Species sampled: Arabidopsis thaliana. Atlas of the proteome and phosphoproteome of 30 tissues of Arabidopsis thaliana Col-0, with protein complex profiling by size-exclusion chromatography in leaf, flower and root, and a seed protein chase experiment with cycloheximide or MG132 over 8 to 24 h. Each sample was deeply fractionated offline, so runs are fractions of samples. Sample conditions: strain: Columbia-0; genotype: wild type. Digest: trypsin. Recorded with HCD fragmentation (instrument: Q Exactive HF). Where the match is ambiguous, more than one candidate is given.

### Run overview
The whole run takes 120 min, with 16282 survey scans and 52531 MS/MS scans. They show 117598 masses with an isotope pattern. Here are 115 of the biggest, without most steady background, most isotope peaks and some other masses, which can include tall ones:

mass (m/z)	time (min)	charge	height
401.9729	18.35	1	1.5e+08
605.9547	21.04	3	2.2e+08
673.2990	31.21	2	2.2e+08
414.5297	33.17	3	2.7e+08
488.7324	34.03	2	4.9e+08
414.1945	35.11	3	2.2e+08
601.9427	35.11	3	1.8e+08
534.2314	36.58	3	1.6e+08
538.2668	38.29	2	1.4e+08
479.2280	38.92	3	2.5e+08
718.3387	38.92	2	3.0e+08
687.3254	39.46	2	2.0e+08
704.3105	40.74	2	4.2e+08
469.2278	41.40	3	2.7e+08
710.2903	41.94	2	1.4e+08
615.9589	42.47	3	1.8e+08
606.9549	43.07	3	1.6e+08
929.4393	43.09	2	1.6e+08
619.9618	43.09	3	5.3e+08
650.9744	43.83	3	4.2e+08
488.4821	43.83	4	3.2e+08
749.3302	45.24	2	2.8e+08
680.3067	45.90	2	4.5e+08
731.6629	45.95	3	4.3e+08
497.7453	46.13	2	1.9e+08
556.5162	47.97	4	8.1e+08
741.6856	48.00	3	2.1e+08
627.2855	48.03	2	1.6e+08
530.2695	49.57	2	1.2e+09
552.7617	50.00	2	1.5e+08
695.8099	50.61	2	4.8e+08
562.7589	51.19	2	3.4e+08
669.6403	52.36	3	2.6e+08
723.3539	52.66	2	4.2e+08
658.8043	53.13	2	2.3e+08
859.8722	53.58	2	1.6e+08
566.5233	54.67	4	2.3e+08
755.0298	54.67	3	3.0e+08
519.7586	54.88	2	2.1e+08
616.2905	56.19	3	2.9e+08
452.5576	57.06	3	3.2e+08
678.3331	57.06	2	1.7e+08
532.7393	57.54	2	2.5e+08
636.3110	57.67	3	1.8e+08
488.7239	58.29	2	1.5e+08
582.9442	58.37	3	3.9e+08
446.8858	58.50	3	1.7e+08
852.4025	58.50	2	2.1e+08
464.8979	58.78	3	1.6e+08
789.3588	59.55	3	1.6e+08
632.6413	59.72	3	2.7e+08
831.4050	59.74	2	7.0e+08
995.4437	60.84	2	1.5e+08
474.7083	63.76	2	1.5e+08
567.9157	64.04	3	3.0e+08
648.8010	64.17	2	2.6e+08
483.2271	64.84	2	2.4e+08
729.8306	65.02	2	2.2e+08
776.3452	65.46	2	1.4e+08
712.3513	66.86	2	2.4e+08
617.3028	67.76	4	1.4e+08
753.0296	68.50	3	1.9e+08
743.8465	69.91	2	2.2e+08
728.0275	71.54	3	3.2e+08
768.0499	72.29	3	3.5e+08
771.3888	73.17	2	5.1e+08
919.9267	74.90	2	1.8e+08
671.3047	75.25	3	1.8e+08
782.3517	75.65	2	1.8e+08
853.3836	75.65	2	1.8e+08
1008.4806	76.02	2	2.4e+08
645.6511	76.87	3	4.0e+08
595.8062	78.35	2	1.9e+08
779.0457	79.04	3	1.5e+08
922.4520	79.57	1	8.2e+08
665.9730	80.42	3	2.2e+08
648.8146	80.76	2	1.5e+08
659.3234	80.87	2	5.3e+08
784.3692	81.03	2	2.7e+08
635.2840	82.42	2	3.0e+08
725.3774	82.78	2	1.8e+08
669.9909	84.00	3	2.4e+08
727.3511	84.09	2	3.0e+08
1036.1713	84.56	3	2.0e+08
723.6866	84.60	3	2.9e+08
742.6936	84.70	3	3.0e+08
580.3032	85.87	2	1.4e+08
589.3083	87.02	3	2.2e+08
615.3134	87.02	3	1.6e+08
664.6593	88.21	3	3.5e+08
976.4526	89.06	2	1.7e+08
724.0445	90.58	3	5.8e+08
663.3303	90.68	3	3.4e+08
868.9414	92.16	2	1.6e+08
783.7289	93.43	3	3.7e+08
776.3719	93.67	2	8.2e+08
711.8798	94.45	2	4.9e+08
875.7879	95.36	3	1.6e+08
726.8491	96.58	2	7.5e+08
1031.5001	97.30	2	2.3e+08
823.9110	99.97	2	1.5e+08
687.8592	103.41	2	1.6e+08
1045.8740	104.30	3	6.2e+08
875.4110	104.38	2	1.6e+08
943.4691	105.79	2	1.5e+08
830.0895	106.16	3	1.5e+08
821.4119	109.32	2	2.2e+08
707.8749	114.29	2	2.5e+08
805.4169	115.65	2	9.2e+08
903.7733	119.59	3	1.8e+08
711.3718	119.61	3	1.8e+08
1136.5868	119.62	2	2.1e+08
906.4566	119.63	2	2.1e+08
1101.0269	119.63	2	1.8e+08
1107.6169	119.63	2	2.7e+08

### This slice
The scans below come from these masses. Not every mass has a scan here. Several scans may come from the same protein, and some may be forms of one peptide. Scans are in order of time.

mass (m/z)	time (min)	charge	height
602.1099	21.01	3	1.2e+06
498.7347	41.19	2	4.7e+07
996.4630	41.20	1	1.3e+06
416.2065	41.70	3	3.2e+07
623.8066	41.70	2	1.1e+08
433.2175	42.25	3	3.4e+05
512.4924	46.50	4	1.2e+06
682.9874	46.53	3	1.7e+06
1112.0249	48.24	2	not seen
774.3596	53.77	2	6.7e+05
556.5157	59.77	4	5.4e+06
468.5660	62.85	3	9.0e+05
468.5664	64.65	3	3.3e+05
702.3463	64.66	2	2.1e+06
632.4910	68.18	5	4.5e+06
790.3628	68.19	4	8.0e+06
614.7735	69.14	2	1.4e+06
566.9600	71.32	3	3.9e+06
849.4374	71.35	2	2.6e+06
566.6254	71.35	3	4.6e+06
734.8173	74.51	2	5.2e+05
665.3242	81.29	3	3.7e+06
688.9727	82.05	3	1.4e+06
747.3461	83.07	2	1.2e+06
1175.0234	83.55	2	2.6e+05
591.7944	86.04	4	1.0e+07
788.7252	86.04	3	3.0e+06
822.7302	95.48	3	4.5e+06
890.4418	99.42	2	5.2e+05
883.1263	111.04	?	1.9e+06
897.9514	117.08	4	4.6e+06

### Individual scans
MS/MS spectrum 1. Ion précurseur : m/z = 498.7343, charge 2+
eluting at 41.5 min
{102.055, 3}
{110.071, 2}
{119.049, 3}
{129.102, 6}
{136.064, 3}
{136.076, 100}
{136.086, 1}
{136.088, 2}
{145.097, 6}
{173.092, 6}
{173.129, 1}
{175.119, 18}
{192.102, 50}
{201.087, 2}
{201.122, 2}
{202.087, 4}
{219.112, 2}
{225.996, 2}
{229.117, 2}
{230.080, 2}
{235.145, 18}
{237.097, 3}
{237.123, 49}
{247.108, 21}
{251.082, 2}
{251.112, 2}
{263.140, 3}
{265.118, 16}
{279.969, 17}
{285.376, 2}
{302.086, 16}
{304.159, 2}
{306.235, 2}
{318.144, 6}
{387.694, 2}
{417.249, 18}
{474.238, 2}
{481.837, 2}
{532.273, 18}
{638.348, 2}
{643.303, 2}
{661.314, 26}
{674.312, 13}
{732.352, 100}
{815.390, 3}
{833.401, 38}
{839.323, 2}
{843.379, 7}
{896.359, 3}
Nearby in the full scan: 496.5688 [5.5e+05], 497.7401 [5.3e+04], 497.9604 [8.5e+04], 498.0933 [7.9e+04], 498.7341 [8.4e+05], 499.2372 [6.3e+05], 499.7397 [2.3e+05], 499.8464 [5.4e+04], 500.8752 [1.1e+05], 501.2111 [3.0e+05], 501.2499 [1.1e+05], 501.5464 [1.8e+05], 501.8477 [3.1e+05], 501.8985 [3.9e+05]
Assignments: 136.076: Y immonium; 732.352: y6; 237.123: a2; 833.401: y7; 661.314: y5; 247.108: b2-H2O; 417.249: y3; 532.273: y4; 175.119: y1; 265.118: b2; 318.144: b3-H2O; 173.092: int TA; 145.097: int TA-CO; 815.390: y7-H2O; 102.055: E immonium; 643.303: y5-H2O; 201.087: int AE; 229.117: int DL; 201.122: int DL-CO; 304.159: y2
Interpretation: YTAEDLER, probability 0.99
Protein: Exocyst complex component EXO70A1 (EXO70A1, Q9LZD3)

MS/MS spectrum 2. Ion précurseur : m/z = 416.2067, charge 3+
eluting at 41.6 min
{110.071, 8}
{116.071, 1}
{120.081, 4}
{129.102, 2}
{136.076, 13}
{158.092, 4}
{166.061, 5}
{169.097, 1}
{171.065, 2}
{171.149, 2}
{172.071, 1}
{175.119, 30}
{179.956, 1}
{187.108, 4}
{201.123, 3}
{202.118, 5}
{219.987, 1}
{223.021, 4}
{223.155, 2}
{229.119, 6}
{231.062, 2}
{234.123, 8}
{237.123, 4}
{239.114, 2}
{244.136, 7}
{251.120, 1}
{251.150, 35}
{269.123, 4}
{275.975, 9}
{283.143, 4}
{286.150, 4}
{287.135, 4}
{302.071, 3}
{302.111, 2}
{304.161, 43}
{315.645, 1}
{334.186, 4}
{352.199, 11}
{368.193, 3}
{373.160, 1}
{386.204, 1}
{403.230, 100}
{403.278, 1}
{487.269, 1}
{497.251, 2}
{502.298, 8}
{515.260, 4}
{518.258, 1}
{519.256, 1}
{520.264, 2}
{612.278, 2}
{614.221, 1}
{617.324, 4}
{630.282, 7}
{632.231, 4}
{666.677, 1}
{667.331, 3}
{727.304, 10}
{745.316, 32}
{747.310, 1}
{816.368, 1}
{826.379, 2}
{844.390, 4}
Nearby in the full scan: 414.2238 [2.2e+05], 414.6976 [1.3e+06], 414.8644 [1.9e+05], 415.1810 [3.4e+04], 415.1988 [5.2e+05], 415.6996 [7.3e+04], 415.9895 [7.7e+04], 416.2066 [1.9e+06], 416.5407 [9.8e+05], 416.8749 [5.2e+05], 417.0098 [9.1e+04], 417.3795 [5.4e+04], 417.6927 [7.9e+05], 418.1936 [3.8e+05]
Assignments: 403.230: y3; 304.161: y2; 251.150: b2; 745.316: b6; 175.119: y1; 136.076: Y immonium; 352.199: b3; 727.304: b6-H2O; 502.298: y4; 110.071: H immonium; 630.282: b5; 229.119: int VE; 202.118: y3 2+; 287.135: y2-NH3; 286.150: y2-H2O; 334.186: b3-H2O; 617.324: y5; 844.390: b7; 515.260: b4; 158.092: y1-NH3; 201.123: int VE-CO; 223.155: a2; 239.114: int HT; 231.062: int DD; 826.379: b7-H2O; 497.251: b4-H2O; 612.278: b5-H2O; 315.645: b5 2+; 373.160: b6 2+; 386.204: y3-NH3; 487.269: a4
Interpretation: LHTYDDVVER, probability 0.99
Protein: Ubiquitin C-terminal hydrolase 13 (UBP13, Q84WU2)

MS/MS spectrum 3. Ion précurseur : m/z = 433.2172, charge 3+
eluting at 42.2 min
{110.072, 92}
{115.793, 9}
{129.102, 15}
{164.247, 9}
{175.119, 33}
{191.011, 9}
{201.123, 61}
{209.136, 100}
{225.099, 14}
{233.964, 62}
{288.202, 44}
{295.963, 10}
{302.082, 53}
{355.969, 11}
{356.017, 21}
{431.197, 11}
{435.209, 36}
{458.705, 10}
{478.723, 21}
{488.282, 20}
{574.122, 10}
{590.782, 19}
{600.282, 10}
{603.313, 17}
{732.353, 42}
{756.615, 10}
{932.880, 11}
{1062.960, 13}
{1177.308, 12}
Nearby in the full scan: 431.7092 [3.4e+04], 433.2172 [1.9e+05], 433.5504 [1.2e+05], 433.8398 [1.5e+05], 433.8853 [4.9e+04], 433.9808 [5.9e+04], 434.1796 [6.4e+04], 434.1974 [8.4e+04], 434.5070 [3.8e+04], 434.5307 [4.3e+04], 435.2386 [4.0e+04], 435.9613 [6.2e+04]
Assignments: 110.072: H immonium; 201.123: a2; 288.202: y2; 732.353: y6; 435.209: y7 2+; 175.119: y1; 478.723: y8 2+; 488.282: y4; 590.782: y10-H2O 2+; 603.313: y5; 225.099: int SH
Interpretation: VELSHQ[Deamidated]DAELR, probability 0.99
Protein: Ubiquitin C-terminal hydrolase 13 (UBP13, Q84WU2)

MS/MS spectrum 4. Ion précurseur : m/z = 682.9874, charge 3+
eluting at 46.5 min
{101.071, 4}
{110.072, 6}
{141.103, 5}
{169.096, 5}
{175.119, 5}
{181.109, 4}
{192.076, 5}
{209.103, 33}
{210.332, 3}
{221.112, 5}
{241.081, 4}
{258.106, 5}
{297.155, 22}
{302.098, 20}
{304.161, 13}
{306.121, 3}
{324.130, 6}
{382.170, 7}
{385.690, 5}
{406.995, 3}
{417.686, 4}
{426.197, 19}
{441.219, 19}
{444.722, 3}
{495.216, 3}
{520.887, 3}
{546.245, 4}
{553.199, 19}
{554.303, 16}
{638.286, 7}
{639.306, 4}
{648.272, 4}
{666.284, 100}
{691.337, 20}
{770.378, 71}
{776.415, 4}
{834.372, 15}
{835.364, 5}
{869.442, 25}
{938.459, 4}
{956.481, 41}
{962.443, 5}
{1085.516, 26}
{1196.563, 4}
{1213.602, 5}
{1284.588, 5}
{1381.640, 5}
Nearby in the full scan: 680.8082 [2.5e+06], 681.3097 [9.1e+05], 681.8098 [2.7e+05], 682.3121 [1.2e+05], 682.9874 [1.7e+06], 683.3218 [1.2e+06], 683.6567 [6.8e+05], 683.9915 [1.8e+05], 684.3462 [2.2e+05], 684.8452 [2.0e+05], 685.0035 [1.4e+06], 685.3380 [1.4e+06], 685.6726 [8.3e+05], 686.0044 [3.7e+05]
Assignments: 666.284: b6; 770.378: y6; 956.481: y8; 209.103: b2; 1085.516: y9; 869.442: y7; 297.155: int PAQ; 691.337: y12 2+; 441.219: y3; 553.199: b5; 426.197: int PAQE; 554.303: y4; 834.372: b8; 304.161: y2; 638.286: a6; 382.170: b7 2+; 324.130: b3; 110.072: H immonium; 258.106: int QE; 141.103: int PA-CO; 962.443: b9; 221.112: y3 2+; 175.119: y1; 385.690: y6 2+; 169.096: int PA; 1213.602: y10; 1196.563: y10-NH3; 181.109: a2; 546.245: b10 2+; 648.272: b6-H2O; 101.071: Q immonium; 417.686: b8 2+; 938.459: y8-H2O; 306.121: b3-H2O
Interpretation: AHDDNLPAQESVSELHER, probability 0.99
Protein: Myosin-binding protein 1 (MYOB1, F4HXQ7)

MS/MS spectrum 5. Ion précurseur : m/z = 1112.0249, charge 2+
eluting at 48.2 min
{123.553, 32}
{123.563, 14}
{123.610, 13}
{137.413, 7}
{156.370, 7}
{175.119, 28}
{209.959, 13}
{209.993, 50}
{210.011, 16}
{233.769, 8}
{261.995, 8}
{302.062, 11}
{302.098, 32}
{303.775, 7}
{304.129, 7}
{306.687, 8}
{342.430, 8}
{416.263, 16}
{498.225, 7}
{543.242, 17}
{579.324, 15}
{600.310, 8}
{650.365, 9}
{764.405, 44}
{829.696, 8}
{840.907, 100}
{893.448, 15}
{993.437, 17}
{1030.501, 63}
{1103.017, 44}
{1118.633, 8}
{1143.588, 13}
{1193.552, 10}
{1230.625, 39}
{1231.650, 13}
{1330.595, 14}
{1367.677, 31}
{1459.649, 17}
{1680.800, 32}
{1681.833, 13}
Assignments: 840.907: y15 2+; 1030.501: y9; 764.405: y7; 1103.017: prec-H2O 2+; 1230.625: y11; 1680.800: y15; 1367.677: y12; 175.119: y1; 993.437: b9; 1459.649: b13; 543.242: b5; 416.263: y4; 579.324: y5; 893.448: y8; 1330.595: b12; 1143.588: y10; 1193.552: b11; 650.365: y6
Interpretation: IGENEPSEHSIHENAYGLAR, probability 0.99
Protein: Fructose-bisphosphate aldolase 8, cytosolic (FBA8, Q9LF98)

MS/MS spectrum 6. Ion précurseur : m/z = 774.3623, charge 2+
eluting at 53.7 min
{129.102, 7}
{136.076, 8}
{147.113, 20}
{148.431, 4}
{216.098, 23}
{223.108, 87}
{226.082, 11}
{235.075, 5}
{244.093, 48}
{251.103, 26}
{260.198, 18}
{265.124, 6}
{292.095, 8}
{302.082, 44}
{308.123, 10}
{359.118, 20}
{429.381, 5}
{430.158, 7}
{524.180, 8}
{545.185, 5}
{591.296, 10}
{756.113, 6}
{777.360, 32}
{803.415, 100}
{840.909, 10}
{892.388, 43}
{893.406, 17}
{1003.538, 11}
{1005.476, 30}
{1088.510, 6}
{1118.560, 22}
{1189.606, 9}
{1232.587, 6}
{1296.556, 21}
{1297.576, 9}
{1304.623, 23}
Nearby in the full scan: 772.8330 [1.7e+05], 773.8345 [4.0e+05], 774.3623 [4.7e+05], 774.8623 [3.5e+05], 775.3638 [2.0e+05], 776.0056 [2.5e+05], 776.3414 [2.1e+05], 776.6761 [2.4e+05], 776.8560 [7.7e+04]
Assignments: 803.415: y7; 244.093: b2; 1304.623: y12; 216.098: a2; 1118.560: y10; 359.118: b3; 147.113: y1; 260.198: y2; 226.082: b2-H2O; 1003.538: y9; 1189.606: y11; 129.102: y1-H2O; 430.158: b4; 545.185: b5
Interpretation: NEDADSLPETSEIK, probability 0.90
Protein: Transducin family protein / WD-40 repeat family protein (C24_LOCUS16843, A0A5S9XQU8)
Probable second peptide in the scan: SYGSM[Oxidation]LDGESDELK (2+, m/z 773.83): 251.103: b2; 308.123: b3; 591.296: y5; 777.360: y7; 892.388: y8; 1005.476: y9; 1296.556: y12

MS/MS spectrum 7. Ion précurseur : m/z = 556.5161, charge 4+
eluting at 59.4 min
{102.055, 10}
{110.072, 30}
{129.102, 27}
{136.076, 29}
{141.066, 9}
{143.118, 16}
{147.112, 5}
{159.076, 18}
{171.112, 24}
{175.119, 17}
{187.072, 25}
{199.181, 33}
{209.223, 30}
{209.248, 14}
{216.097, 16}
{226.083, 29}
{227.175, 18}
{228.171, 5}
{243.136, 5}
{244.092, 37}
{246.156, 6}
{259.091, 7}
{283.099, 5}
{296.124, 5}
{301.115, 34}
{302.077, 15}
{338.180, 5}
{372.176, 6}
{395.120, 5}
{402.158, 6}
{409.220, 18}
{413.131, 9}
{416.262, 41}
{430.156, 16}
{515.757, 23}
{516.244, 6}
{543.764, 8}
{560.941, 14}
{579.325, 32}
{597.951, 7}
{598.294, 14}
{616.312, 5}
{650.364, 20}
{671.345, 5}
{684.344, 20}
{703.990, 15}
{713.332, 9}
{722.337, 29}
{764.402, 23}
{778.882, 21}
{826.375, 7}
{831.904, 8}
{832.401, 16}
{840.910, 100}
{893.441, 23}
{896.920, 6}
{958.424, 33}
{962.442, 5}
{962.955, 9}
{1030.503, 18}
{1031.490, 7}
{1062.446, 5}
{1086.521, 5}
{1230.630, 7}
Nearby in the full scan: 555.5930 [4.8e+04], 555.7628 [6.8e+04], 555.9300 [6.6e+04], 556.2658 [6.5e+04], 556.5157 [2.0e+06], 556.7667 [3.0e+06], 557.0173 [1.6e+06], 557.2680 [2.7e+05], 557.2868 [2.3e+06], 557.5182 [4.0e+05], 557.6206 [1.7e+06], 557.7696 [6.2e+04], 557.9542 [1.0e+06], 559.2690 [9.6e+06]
Same neutral mass as scan 5, in a different charge state, but 11 min later. Shared peaks include scan 5's y4, y5, y6, y7, y8, y9, y11 and y15 2+.
Assignments: 840.910: y15 2+; 416.262: y4; 244.092: int EN; 301.115: int GEN; 579.325: y5; 110.072: H immonium; 136.076: Y immonium; 226.083: int EN-H2O; 187.072: int GE; 171.112: b2; 515.757: y9 2+; 893.441: y8; 764.402: y7; 684.344: y12 2+; 650.364: y6; 159.076: int GE-CO; 1030.503: y9; 175.119: y1; 430.156: int GENE; 216.097: int EN-CO; 832.401: y15-NH3 2+; 143.118: a2; 703.990: y19 3+; 560.941: y15 3+; 102.055: E immonium; 831.904: y15-H2O 2+; 1230.630: y11; 246.156: y2; 896.920: y16-NH3 2+; 338.180: int HSI; 1062.446: b10-H2O; 962.442: y17 2+
Interpretation: IGENEPSEHSIHENAYGLAR, probability 0.99
Protein: Fructose-bisphosphate aldolase 8, cytosolic (FBA8, Q9LF98)

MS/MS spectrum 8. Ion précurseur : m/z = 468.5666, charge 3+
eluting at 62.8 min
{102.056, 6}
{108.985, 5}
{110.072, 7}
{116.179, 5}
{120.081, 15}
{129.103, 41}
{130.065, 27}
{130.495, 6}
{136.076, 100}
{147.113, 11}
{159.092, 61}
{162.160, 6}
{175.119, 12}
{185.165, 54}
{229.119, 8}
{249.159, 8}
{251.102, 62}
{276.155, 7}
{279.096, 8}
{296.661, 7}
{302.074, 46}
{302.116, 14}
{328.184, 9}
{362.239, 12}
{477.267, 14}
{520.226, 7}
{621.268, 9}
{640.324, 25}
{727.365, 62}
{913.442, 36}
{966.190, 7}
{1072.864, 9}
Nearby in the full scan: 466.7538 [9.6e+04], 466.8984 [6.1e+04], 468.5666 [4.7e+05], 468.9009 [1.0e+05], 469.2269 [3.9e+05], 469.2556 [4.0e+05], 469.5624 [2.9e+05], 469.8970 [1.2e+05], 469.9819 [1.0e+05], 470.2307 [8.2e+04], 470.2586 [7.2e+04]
Assignments: 136.076: Y immonium; 727.365: y6; 251.102: int SY; 159.092: W immonium; 185.165: a2; 129.103: y1-H2O; 913.442: y7; 640.324: y5; 477.267: y4; 362.239: y3; 147.113: y1; 328.184: b3; 279.096: int DY; 229.119: int LD
Interpretation: VLDYWSYDSKK, probability 0.99
Protein: Ubiquitin C-terminal hydrolase 13 (UBP13, Q84WU2) (or a close relative)

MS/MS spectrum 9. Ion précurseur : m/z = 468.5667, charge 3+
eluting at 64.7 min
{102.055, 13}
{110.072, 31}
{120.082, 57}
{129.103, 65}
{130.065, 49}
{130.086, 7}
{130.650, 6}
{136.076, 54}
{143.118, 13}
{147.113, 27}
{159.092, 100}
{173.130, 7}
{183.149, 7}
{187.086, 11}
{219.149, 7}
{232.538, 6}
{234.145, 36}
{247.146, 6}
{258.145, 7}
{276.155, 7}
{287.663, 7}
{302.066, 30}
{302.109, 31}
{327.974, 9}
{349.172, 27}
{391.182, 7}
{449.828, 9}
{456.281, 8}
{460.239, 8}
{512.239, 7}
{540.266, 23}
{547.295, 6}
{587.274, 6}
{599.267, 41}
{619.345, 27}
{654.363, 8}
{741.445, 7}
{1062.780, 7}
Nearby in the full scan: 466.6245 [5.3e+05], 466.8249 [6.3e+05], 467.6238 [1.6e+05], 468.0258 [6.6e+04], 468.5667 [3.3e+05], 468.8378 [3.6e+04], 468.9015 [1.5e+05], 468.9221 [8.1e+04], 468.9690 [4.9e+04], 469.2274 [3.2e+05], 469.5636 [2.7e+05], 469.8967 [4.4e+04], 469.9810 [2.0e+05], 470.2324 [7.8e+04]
Assignments: 159.092: W immonium; 129.103: y1-H2O; 136.076: Y immonium; 599.267: y5; 234.145: y2; 147.113: y1; 349.172: y3; 619.345: b5; 456.281: b4; 512.239: y4; 130.086: y1-NH3
Interpretation: KVLDYWSYDSK, probability 0.99
Protein: Ubiquitin C-terminal hydrolase 13 (UBP13, Q84WU2) (or a close relative)

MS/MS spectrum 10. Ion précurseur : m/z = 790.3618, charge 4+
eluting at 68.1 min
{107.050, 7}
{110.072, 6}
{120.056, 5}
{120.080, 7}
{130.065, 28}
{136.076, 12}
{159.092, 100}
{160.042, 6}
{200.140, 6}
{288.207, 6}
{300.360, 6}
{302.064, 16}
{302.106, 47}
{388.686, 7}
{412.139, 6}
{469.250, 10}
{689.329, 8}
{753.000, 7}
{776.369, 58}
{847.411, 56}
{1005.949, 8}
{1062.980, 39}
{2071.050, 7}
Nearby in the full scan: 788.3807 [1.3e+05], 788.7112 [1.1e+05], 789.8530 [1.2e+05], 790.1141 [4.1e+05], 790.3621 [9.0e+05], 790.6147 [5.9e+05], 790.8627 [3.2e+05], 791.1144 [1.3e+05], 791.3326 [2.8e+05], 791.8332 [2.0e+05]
Assignments: 159.092: W immonium; 776.369: y7; 847.411: y8; 1062.980: b20 2+; 136.076: Y immonium; 469.250: y4; 689.329: y6; 1005.949: b19 2+; 120.080: F immonium; 388.686: y7 2+; 110.072: H immonium; 200.140: a2
Interpretation: NLYNHENIFLSDHGGGAGNNWASGYHQGK via the M+1 peak, probability 0.55
Protein: Tubulin gamma-2 chain (TUBG2, P38558), if the peptide is right

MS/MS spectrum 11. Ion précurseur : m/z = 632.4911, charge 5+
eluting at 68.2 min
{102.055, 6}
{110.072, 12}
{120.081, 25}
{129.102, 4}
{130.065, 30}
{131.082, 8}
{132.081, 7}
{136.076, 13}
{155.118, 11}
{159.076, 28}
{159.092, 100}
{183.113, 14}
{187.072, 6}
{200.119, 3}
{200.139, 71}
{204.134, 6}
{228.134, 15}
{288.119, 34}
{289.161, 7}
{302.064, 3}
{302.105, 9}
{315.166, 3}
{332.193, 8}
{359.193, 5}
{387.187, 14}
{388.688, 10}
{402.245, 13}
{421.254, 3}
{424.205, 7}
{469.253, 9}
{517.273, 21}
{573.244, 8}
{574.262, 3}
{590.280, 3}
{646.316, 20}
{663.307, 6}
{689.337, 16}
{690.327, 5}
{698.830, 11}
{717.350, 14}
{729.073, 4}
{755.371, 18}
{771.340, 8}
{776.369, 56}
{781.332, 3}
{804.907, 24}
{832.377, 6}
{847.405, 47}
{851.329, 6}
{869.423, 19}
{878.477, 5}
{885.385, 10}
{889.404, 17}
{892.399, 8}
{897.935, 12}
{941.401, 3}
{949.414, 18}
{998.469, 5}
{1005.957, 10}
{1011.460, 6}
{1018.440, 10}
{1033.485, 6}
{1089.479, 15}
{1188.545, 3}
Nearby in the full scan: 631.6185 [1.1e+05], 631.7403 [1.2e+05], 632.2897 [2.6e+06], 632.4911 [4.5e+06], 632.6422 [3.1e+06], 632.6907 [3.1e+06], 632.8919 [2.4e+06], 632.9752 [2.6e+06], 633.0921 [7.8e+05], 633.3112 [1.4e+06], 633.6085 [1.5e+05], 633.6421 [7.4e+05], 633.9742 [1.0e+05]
Assignments: 159.092: W immonium; 200.139: a2; 776.369: y7; 847.405: y8; 159.076: int AS; 120.081: F immonium; 689.337: y6; 228.134: b2; 136.076: Y immonium; 110.072: H immonium; 1005.957: b19 2+; 388.688: y7 2+; 885.385: b7; 469.253: y4; 131.082: int AS-CO; 332.193: y3; 771.340: b6; 424.205: y8 2+; 204.134: y2; 102.055: E immonium; 1033.485: y9; 998.469: b8; 129.102: y1-H2O; 941.401: y19-H2O 2+; 574.262: y10 2+; 315.166: y3-NH3
Interpretation: NLYNHENIFLSDHGGGAGNNWASGYHQGK via the M+1 peak, probability 0.85
Protein: Tubulin gamma-2 chain (TUBG2, P38558)

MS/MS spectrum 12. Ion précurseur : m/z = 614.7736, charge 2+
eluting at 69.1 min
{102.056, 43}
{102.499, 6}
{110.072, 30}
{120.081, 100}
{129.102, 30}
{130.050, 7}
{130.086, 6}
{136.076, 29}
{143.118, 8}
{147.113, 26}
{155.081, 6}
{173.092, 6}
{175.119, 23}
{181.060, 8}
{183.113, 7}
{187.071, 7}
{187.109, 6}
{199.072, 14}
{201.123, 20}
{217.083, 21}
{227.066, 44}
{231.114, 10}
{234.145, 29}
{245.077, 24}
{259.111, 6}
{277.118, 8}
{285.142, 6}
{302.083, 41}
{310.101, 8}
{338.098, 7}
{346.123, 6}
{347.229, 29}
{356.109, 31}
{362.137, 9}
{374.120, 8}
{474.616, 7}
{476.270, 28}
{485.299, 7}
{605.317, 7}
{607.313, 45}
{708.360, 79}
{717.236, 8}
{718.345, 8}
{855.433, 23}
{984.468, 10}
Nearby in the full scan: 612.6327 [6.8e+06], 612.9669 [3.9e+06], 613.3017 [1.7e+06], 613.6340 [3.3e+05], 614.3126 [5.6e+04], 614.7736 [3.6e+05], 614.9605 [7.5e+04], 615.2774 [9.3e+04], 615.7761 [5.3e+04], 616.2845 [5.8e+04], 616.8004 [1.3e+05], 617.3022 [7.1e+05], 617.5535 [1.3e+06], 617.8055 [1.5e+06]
Assignments: 120.081: F immonium; 708.360: y6; 607.313: y5; 227.066: b2-H2O; 102.056: a1; 356.109: b3-H2O; 129.102: y1-H2O; 347.229: y3; 234.145: y2; 476.270: y4; 147.113: y1; 245.077: b2; 855.433: y7; 217.083: a2; 201.123: int LS; 984.468: y8; 362.137: int TME; 374.120: b3; 277.118: int EF; 183.113: int LS-H2O; 130.086: y1-NH3; 346.123: a3
Interpretation: EDEFTMELSK, probability 0.99
Protein: Ubiquitin C-terminal hydrolase 13 (UBP13, Q84WU2)

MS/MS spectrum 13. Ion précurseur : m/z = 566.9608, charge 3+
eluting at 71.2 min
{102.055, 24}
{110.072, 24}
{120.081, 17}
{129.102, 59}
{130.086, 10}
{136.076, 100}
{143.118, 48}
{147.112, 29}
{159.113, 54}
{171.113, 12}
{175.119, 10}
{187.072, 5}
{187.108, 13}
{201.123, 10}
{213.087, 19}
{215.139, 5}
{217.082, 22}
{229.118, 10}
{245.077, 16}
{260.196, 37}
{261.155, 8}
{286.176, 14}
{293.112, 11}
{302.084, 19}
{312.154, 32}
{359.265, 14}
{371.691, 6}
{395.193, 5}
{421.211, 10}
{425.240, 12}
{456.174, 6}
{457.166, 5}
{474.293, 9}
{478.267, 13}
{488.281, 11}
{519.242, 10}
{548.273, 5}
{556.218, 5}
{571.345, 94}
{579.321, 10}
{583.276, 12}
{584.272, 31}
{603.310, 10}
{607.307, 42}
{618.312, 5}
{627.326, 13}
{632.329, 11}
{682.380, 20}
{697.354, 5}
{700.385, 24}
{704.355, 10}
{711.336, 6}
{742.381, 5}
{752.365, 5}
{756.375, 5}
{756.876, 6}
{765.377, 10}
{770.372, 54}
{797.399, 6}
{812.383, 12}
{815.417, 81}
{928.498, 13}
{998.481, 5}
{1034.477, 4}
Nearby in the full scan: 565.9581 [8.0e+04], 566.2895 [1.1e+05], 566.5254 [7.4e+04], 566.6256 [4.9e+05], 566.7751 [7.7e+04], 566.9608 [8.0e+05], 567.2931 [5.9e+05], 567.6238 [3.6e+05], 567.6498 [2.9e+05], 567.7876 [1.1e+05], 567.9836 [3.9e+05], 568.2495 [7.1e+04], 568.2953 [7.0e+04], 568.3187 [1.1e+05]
Assignments: 136.076: Y immonium; 571.345: y5; 815.417: y7; 129.102: y1-H2O; 770.372: b6; 159.113: a2; 607.307: b5; 260.196: y2; 312.154: int PDV; 584.272: int KYEY; 147.112: y1; 102.055: E immonium; 700.385: y6; 217.082: int DE-CO; 682.380: y6-H2O; 213.087: int PD; 245.077: int DE; 359.265: y3; 286.176: y5 2+; 187.108: b2; 478.267: b4; 928.498: y8; 425.240: int PDVL; 293.112: int YE; 130.086: y1-NH3; 229.118: int LD; 201.123: int LD-CO; 474.293: y4; 456.174: int YEY; 797.399: y7-H2O; 998.481: b8; 742.381: a6; 752.365: b6-H2O
Interpretation: SVKYEYLDEPDVLK via the M+1 peak, probability 0.99
Protein: Glutathione S-transferase U13 (GSTU13, Q9FUS6)

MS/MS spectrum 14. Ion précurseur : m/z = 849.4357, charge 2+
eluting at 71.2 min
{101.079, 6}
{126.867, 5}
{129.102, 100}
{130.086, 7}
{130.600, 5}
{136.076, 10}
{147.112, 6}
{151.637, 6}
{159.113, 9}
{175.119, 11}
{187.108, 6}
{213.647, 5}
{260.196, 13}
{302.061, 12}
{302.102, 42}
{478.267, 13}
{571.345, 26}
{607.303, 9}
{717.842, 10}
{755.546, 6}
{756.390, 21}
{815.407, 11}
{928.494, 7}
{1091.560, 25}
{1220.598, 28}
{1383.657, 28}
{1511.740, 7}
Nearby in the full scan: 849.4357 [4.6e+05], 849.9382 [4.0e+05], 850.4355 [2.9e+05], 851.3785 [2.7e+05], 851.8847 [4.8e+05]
Assignments: 129.102: y1-H2O; 1383.657: y11; 1220.598: y10; 571.345: y5; 1091.560: y9; 756.390: y12 2+; 478.267: b4; 260.196: y2; 815.407: y7; 136.076: Y immonium; 607.303: b5; 159.113: a2; 928.494: y8; 130.086: y1-NH3; 1511.740: y12; 147.112: y1; 187.108: b2
Interpretation: SVKYEYLDEPDVLK, probability 0.99
Protein: Glutathione S-transferase U13 (GSTU13, Q9FUS6)

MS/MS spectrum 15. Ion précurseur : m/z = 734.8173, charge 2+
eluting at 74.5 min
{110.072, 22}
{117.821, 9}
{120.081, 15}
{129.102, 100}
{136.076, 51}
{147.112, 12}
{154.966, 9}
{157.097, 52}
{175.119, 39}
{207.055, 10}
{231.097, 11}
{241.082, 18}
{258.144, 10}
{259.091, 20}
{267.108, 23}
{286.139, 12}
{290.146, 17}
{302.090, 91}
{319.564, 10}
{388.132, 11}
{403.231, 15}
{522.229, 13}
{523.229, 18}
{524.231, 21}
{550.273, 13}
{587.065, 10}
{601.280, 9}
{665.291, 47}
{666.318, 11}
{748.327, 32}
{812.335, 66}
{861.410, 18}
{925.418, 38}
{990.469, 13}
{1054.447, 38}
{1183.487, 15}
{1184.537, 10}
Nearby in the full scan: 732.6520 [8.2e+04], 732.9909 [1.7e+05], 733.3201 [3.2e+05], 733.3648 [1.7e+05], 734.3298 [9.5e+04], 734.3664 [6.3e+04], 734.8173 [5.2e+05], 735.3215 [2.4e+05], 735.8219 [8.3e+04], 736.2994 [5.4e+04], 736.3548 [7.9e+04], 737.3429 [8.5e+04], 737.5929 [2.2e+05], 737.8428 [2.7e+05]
Assignments: 129.102: a2; 812.335: y6; 157.097: b2; 665.291: y5; 175.119: y1; 1054.447: y8; 925.418: y7; 748.327: y6-CH4SO; 259.091: int EE; 861.410: y7-CH4SO; 241.082: int EE-H2O; 290.146: y2; 1183.487: y9; 403.231: y3; 550.273: y4; 286.139: b3; 231.097: int EE-CO; 388.132: int EEE; 258.144: a3
Interpretation: GVEEEIM[Oxidation]DM[Oxidation]IDR, probability 0.99
Protein: Tubulin gamma-2 chain (TUBG2, P38558) (or a close relative)

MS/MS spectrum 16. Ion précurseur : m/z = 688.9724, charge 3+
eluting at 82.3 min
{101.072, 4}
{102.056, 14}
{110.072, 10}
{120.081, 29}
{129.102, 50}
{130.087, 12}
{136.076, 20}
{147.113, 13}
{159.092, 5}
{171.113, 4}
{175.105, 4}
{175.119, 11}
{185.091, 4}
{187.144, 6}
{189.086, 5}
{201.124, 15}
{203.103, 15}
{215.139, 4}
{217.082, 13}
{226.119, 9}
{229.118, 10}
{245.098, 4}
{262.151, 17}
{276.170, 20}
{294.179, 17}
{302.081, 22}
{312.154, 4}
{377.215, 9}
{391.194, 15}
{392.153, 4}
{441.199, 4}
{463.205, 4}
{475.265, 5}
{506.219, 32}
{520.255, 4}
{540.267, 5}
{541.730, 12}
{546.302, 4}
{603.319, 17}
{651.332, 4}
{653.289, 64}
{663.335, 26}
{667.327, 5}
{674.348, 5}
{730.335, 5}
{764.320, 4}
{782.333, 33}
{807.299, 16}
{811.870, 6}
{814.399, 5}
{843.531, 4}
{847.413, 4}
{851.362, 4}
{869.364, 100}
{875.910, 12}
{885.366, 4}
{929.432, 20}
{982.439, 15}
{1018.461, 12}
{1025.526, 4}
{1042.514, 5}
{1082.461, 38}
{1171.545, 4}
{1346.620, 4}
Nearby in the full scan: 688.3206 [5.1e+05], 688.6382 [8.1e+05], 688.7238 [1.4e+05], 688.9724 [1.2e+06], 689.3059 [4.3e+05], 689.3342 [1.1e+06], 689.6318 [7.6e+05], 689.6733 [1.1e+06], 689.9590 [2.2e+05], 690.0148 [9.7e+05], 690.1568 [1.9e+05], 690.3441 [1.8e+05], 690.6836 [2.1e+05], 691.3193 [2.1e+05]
Assignments: 869.364: y7; 653.289: y5; 1082.461: b9; 782.333: y6; 506.219: y4; 120.081: F immonium; 276.170: b2; 262.151: y2; 391.194: y3; 982.439: y8; 201.124: int LS; 102.056: E immonium; 217.082: int SE; 541.730: b9 2+; 1018.461: b9-CH4SO; 175.119: y1; 229.118: int DL; 189.086: int SE-CO; 667.327: b5; 245.098: y4-NH3 2+; 764.320: y6-H2O; 520.255: b4
Interpretation: KFPM[Oxidation]FADNDLSEFDESR via the M+1 peak, probability 0.98
Protein: Tubulin gamma-2 chain (TUBG2, P38558) (or a close relative)

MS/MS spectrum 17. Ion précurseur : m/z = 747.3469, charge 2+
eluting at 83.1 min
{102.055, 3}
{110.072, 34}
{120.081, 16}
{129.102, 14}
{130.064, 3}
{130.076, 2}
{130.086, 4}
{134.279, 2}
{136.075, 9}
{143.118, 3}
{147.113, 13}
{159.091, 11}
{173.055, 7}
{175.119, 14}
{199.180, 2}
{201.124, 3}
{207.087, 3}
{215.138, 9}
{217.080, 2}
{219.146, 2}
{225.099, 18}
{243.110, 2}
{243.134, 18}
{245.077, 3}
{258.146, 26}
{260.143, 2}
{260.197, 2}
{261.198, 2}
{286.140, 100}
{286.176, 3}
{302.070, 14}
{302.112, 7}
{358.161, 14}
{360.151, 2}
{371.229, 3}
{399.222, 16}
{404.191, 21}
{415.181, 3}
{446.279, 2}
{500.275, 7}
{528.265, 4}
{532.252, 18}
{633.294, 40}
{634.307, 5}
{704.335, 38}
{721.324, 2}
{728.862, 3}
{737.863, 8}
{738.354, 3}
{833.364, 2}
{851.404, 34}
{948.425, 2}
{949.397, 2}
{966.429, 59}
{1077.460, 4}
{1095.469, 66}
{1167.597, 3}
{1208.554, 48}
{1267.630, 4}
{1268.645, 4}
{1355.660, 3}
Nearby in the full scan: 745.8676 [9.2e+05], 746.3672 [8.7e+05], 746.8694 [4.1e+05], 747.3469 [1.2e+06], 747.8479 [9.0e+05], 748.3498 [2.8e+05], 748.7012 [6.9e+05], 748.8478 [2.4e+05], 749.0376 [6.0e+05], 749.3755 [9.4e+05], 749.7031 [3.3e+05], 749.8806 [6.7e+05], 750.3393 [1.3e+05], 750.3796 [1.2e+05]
Assignments: 286.140: b3; 1095.469: y10; 966.429: y9; 1208.554: y11; 633.294: y6; 704.335: y7; 851.404: y8; 258.146: a3; 404.191: y4; 243.134: int LE; 532.252: y5; 120.081: F immonium; 399.222: b4; 175.119: y1; 358.161: int LED; 215.138: int LE-CO; 500.275: a5; 173.055: b2; 1077.460: y10-H2O; 528.265: b5; 245.077: int ED; 102.055: E immonium; 371.229: a4; 948.425: y9-H2O; 949.397: y9-NH3; 217.080: int ED-CO; 243.110: int QGG
Interpretation: DGILEDFATQGGDR, probability 0.99
Protein: Tubulin gamma-2 chain (TUBG2, P38558) (or a close relative)

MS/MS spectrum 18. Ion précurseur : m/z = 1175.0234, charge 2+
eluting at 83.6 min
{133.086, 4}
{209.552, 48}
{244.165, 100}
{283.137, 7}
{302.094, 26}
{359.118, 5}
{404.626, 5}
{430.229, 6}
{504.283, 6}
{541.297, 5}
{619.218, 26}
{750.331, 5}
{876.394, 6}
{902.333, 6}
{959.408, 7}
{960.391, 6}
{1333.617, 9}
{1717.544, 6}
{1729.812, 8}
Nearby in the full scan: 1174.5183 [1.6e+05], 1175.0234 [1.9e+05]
Assignments: 244.165: y2; 619.218: b5; 1333.617: y14; 430.229: y4
Interpretation: WGMEDPGQLMTGEGNASGVADPK via the M+2 peak, probability 0.55
Protein: Tubulin gamma-2 chain (TUBG2, P38558), if the peptide is right

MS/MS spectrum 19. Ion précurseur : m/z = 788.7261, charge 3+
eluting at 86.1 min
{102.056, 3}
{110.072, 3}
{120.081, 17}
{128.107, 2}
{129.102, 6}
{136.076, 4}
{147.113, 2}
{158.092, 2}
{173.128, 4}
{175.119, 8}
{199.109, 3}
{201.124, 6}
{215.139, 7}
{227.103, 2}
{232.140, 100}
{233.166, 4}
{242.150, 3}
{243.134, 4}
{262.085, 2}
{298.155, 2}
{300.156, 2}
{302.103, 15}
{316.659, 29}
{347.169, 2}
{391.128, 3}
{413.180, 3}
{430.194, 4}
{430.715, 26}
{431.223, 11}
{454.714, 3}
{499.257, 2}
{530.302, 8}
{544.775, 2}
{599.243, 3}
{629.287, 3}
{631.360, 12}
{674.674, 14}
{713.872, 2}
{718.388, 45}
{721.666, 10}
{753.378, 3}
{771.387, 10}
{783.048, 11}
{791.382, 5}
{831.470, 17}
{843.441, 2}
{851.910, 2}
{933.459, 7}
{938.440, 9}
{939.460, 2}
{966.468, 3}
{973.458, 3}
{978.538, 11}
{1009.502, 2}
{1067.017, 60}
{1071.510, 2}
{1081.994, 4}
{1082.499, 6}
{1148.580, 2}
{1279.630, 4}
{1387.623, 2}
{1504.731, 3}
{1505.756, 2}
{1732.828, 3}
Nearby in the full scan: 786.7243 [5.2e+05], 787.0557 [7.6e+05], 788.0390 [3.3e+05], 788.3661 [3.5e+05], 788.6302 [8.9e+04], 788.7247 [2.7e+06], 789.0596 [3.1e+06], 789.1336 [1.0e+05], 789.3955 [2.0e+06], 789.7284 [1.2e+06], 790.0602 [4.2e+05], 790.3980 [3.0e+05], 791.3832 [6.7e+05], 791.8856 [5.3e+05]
Assignments: 232.140: y2; 1067.017: b17 2+; 316.659: y5 2+; 430.715: y7 2+; 120.081: F immonium; 674.674: y16 3+; 783.048: prec-NH3 3+; 938.440: b7; 175.119: y1; 933.459: y15 2+; 791.382: b6; 136.076: Y immonium; 102.056: E immonium; 1732.828: b14; 1504.731: b12; 242.150: int LQ; 1071.510: y9-NH3; 1009.502: b16 2+; 347.169: y3; 544.775: y9 2+; 851.910: y14 2+; 158.092: y1-NH3; 713.872: y12 2+; 499.257: b4; 1148.580: b9
Interpretation: INDRYEFPLQLDLDREDGR, probability 0.99
Protein: Ubiquitin C-terminal hydrolase 13 (UBP13, Q84WU2)

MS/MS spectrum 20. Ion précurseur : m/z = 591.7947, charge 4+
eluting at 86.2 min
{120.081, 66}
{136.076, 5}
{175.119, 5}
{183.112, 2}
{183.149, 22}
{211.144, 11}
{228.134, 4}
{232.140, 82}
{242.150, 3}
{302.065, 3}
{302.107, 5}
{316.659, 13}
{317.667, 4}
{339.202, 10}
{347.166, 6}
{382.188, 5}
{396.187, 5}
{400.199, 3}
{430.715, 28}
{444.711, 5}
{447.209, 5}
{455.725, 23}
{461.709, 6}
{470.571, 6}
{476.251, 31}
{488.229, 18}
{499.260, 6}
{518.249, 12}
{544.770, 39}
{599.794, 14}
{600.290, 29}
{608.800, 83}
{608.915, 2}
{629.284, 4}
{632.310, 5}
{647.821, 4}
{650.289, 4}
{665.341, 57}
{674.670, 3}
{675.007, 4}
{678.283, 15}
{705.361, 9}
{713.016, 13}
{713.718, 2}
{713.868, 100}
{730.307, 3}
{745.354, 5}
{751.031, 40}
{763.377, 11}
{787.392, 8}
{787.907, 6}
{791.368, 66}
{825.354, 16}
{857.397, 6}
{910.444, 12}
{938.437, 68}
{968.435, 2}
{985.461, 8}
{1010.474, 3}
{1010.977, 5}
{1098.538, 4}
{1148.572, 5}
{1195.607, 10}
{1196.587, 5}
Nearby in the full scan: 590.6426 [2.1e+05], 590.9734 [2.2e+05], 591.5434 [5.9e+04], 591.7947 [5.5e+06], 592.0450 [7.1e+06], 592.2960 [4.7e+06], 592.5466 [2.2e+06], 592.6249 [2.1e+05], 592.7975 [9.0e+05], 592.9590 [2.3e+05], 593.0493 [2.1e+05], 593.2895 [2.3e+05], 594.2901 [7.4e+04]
The same neutral mass as scan 19, at another charge and at about the same time. Shared peaks include that scan's y1, y2, y3, y5 2+, y7 2+, y9 2+, y12 2+ and y16 3+.
Assignments: 713.868: y12 2+; 608.800: y10 2+; 232.140: y2; 938.437: b7; 791.368: b6; 120.081: F immonium; 665.341: y11 2+; 751.031: y18 3+; 544.770: y9 2+; 476.251: y12 3+; 600.290: y10-NH3 2+; 430.715: y7 2+; 183.149: int PL-CO; 488.229: y8 2+; 599.794: y10-H2O 2+; 316.659: y5 2+; 713.016: y17 3+; 910.444: a7; 518.249: b8 2+; 763.377: a6; 211.144: int PL; 339.202: int PLQ; 705.361: y12-NH3 2+; 347.166: y3; 499.260: b4; 175.119: y1; 632.310: y5; 396.187: b6 2+; 1148.572: b9; 136.076: Y immonium; 228.134: b2; 675.007: y16 3+ 13C; 674.670: y16 3+; 242.150: int LQ; 730.307: y6-NH3
Interpretation: INDRYEFPLQLDLDREDGR, probability 0.99
Protein: Ubiquitin C-terminal hydrolase 13 (UBP13, Q84WU2)

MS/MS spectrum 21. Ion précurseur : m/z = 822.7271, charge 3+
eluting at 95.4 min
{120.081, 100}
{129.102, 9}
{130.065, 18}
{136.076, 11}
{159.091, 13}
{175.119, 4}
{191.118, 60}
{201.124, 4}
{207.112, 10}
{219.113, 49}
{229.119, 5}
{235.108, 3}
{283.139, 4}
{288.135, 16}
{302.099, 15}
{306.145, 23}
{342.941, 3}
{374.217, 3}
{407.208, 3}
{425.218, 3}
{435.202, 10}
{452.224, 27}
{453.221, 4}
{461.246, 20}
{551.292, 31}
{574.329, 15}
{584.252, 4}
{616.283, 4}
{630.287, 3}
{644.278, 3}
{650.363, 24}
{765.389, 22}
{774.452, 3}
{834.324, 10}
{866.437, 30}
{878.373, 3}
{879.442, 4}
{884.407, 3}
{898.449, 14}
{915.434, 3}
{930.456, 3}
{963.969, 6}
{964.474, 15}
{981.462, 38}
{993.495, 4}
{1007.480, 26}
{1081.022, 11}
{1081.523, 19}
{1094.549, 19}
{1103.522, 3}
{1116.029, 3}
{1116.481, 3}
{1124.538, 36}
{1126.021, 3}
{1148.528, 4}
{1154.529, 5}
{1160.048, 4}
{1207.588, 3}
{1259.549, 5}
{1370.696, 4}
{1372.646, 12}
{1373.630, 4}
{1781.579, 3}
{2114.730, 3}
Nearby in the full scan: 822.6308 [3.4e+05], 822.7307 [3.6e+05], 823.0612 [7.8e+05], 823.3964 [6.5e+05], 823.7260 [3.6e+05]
Assignments: 120.081: F immonium; 191.118: a2; 219.113: b2; 981.462: b9; 1124.538: y19 2+; 551.292: y4; 866.437: y7; 452.224: y3; 1007.480: y17 2+; 650.363: y5; 306.145: b3; 765.389: y6; 1094.549: y9; 1081.523: y18 2+ 13C; 288.135: b3-H2O; 898.449: y15 2+; 1372.646: b12; 136.076: Y immonium; 1081.022: y18 2+; 435.202: b4-H2O; 207.112: int SF-CO; 963.969: y16 2+; 229.119: int LD; 1259.549: b11; 1370.696: y11; 201.124: int LD-CO; 175.119: y1; 1160.048: y20 2+; 1116.029: y19-NH3 2+; 884.407: b8; 235.108: int SF
Interpretation: FASFSMGRPDYLLDTDVVYNR, probability 0.99
Protein: Ubiquitin C-terminal hydrolase 13 (UBP13, Q84WU2)

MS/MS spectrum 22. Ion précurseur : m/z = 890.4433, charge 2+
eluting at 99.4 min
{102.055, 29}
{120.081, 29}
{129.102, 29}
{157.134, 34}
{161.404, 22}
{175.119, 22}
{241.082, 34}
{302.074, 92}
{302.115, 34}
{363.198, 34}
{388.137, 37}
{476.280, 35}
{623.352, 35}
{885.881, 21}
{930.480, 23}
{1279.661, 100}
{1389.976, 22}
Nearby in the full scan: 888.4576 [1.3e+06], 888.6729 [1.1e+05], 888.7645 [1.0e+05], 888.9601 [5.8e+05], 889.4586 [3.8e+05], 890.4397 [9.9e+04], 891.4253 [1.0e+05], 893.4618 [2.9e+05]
Assignments: 1279.661: y11; 388.137: b3; 476.280: y4; 623.352: y5; 241.082: b2-H2O; 363.198: y3; 120.081: F immonium; 102.055: a1; 175.119: y1
Interpretation: EEEINSLDNLFLTSR, probability 0.90
Protein: Myosin-binding protein 1 (MYOB1, F4HXQ7)

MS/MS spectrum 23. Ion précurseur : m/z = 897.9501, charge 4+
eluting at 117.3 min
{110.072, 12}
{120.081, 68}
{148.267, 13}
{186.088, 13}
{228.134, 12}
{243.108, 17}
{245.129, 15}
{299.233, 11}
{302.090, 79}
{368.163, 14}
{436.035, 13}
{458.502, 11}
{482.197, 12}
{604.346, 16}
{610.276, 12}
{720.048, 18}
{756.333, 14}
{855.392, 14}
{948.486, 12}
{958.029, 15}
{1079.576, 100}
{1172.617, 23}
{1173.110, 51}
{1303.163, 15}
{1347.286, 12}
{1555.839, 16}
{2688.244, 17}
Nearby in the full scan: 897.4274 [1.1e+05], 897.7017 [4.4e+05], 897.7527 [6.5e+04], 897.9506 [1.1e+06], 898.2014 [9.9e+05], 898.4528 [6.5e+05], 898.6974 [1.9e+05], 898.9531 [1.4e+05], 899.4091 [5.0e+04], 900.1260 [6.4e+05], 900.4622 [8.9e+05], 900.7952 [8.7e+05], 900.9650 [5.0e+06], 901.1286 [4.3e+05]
Assignments: 1079.576: y18 2+; 120.081: F immonium; 1173.110: y20 2+ 13C; 1172.617: y20 2+; 720.048: y18 3+; 243.108: int QN; 604.346: int PFFLV; 245.129: int PF; 1303.163: y22 2+; 756.333: b7; 855.392: b8; 368.163: b4-H2O; 186.088: int GQ; 482.197: b5-H2O; 228.134: int QV; 110.072: H immonium
Interpretation: EAGQNQQVQNFGEPFFLVIHEGETLEEIKTR via the M+1 peak, probability 0.60
Protein: Ubiquitin C-terminal hydrolase 13 (UBP13, Q84WU2), if the peptide is right

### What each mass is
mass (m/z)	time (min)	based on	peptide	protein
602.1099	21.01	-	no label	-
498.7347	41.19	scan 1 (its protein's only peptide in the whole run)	YTAEDLER	EXO70A1 (rests on one peptide)
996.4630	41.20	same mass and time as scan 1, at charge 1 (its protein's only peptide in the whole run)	YTAEDLER	EXO70A1 (rests on one peptide)
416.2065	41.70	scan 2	LHTYDDVVER	UBP13
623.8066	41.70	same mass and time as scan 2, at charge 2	LHTYDDVVER	UBP13
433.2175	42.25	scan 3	VELSHQ[Deamidated]DAELR	UBP13
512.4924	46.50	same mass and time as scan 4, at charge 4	AHDDNLPAQESVSELHER	MYOB1
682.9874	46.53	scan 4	AHDDNLPAQESVSELHER	MYOB1
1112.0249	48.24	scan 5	IGENEPSEHSIHENAYGLAR	FBA8
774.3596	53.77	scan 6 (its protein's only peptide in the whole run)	NEDADSLPETSEIK	Transducin family protein / WD-40 repeat family protein (A0A5S9XQU8) (rests on one peptide)
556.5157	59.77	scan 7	IGENEPSEHSIHENAYGLAR	FBA8
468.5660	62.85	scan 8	VLDYWSYDSKK	UBP13 (or a close relative)
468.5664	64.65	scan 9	KVLDYWSYDSK	UBP13 (or a close relative)
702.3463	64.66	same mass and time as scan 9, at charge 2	KVLDYWSYDSK	UBP13 (or a close relative)
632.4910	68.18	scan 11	NLYNHENIFLSDHGGGAGNNWASGYHQGK via the M+1 peak	TUBG2
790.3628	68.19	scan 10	NLYNHENIFLSDHGGGAGNNWASGYHQGK via the M+1 peak (uncertain)	TUBG2, if the peptide is right
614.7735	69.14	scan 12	EDEFTMELSK	UBP13
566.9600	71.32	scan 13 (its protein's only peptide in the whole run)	SVKYEYLDEPDVLK via the M+1 peak	GSTU13 (rests on one peptide)
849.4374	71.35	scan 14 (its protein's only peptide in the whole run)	SVKYEYLDEPDVLK	GSTU13 (rests on one peptide)
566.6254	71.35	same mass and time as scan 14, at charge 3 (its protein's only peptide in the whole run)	SVKYEYLDEPDVLK	GSTU13 (rests on one peptide)
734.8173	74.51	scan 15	GVEEEIM[Oxidation]DM[Oxidation]IDR	TUBG2 (or a close relative)
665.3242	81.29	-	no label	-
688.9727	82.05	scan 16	KFPM[Oxidation]FADNDLSEFDESR via the M+1 peak	TUBG2 (or a close relative)
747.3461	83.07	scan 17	DGILEDFATQGGDR	TUBG2 (or a close relative)
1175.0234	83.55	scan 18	WGMEDPGQLMTGEGNASGVADPK via the M+2 peak (uncertain)	TUBG2, if the peptide is right
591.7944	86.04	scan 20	INDRYEFPLQLDLDREDGR	UBP13
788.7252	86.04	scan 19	INDRYEFPLQLDLDREDGR	UBP13
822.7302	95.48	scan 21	FASFSMGRPDYLLDTDVVYNR	UBP13
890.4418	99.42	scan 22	EEEINSLDNLFLTSR	MYOB1
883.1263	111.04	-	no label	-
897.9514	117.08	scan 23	EAGQNQQVQNFGEPFFLVIHEGETLEEIKTR via the M+1 peak (uncertain)	UBP13, if the peptide is right

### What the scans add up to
- Scans 2, 3, 8, 9, 12, 19, 20 and 21: 7 peptides of Ubiquitin C-terminal hydrolase 13 (UBP13, Q84WU2). These scans cover residues 182-193, 406-424, 813-832, 938-948 and 1051-1071 of its 1115 residues. 2 of the peptides could also come from a close relative. Scan 23 may belong here too.
- Scans 4 and 22: 2 peptides of Myosin-binding protein 1 (MYOB1, F4HXQ7). These scans cover residues 369-383 and 1045-1062 of its 1113 residues.
- Scans 11, 15, 16 and 17: 4 peptides of Tubulin gamma-2 chain (TUBG2, P38558). These scans cover residues 34-47, 84-124 and 412-428 of its 474 residues. 3 of the peptides could also come from a close relative. Scans 10 and 18 may belong here too.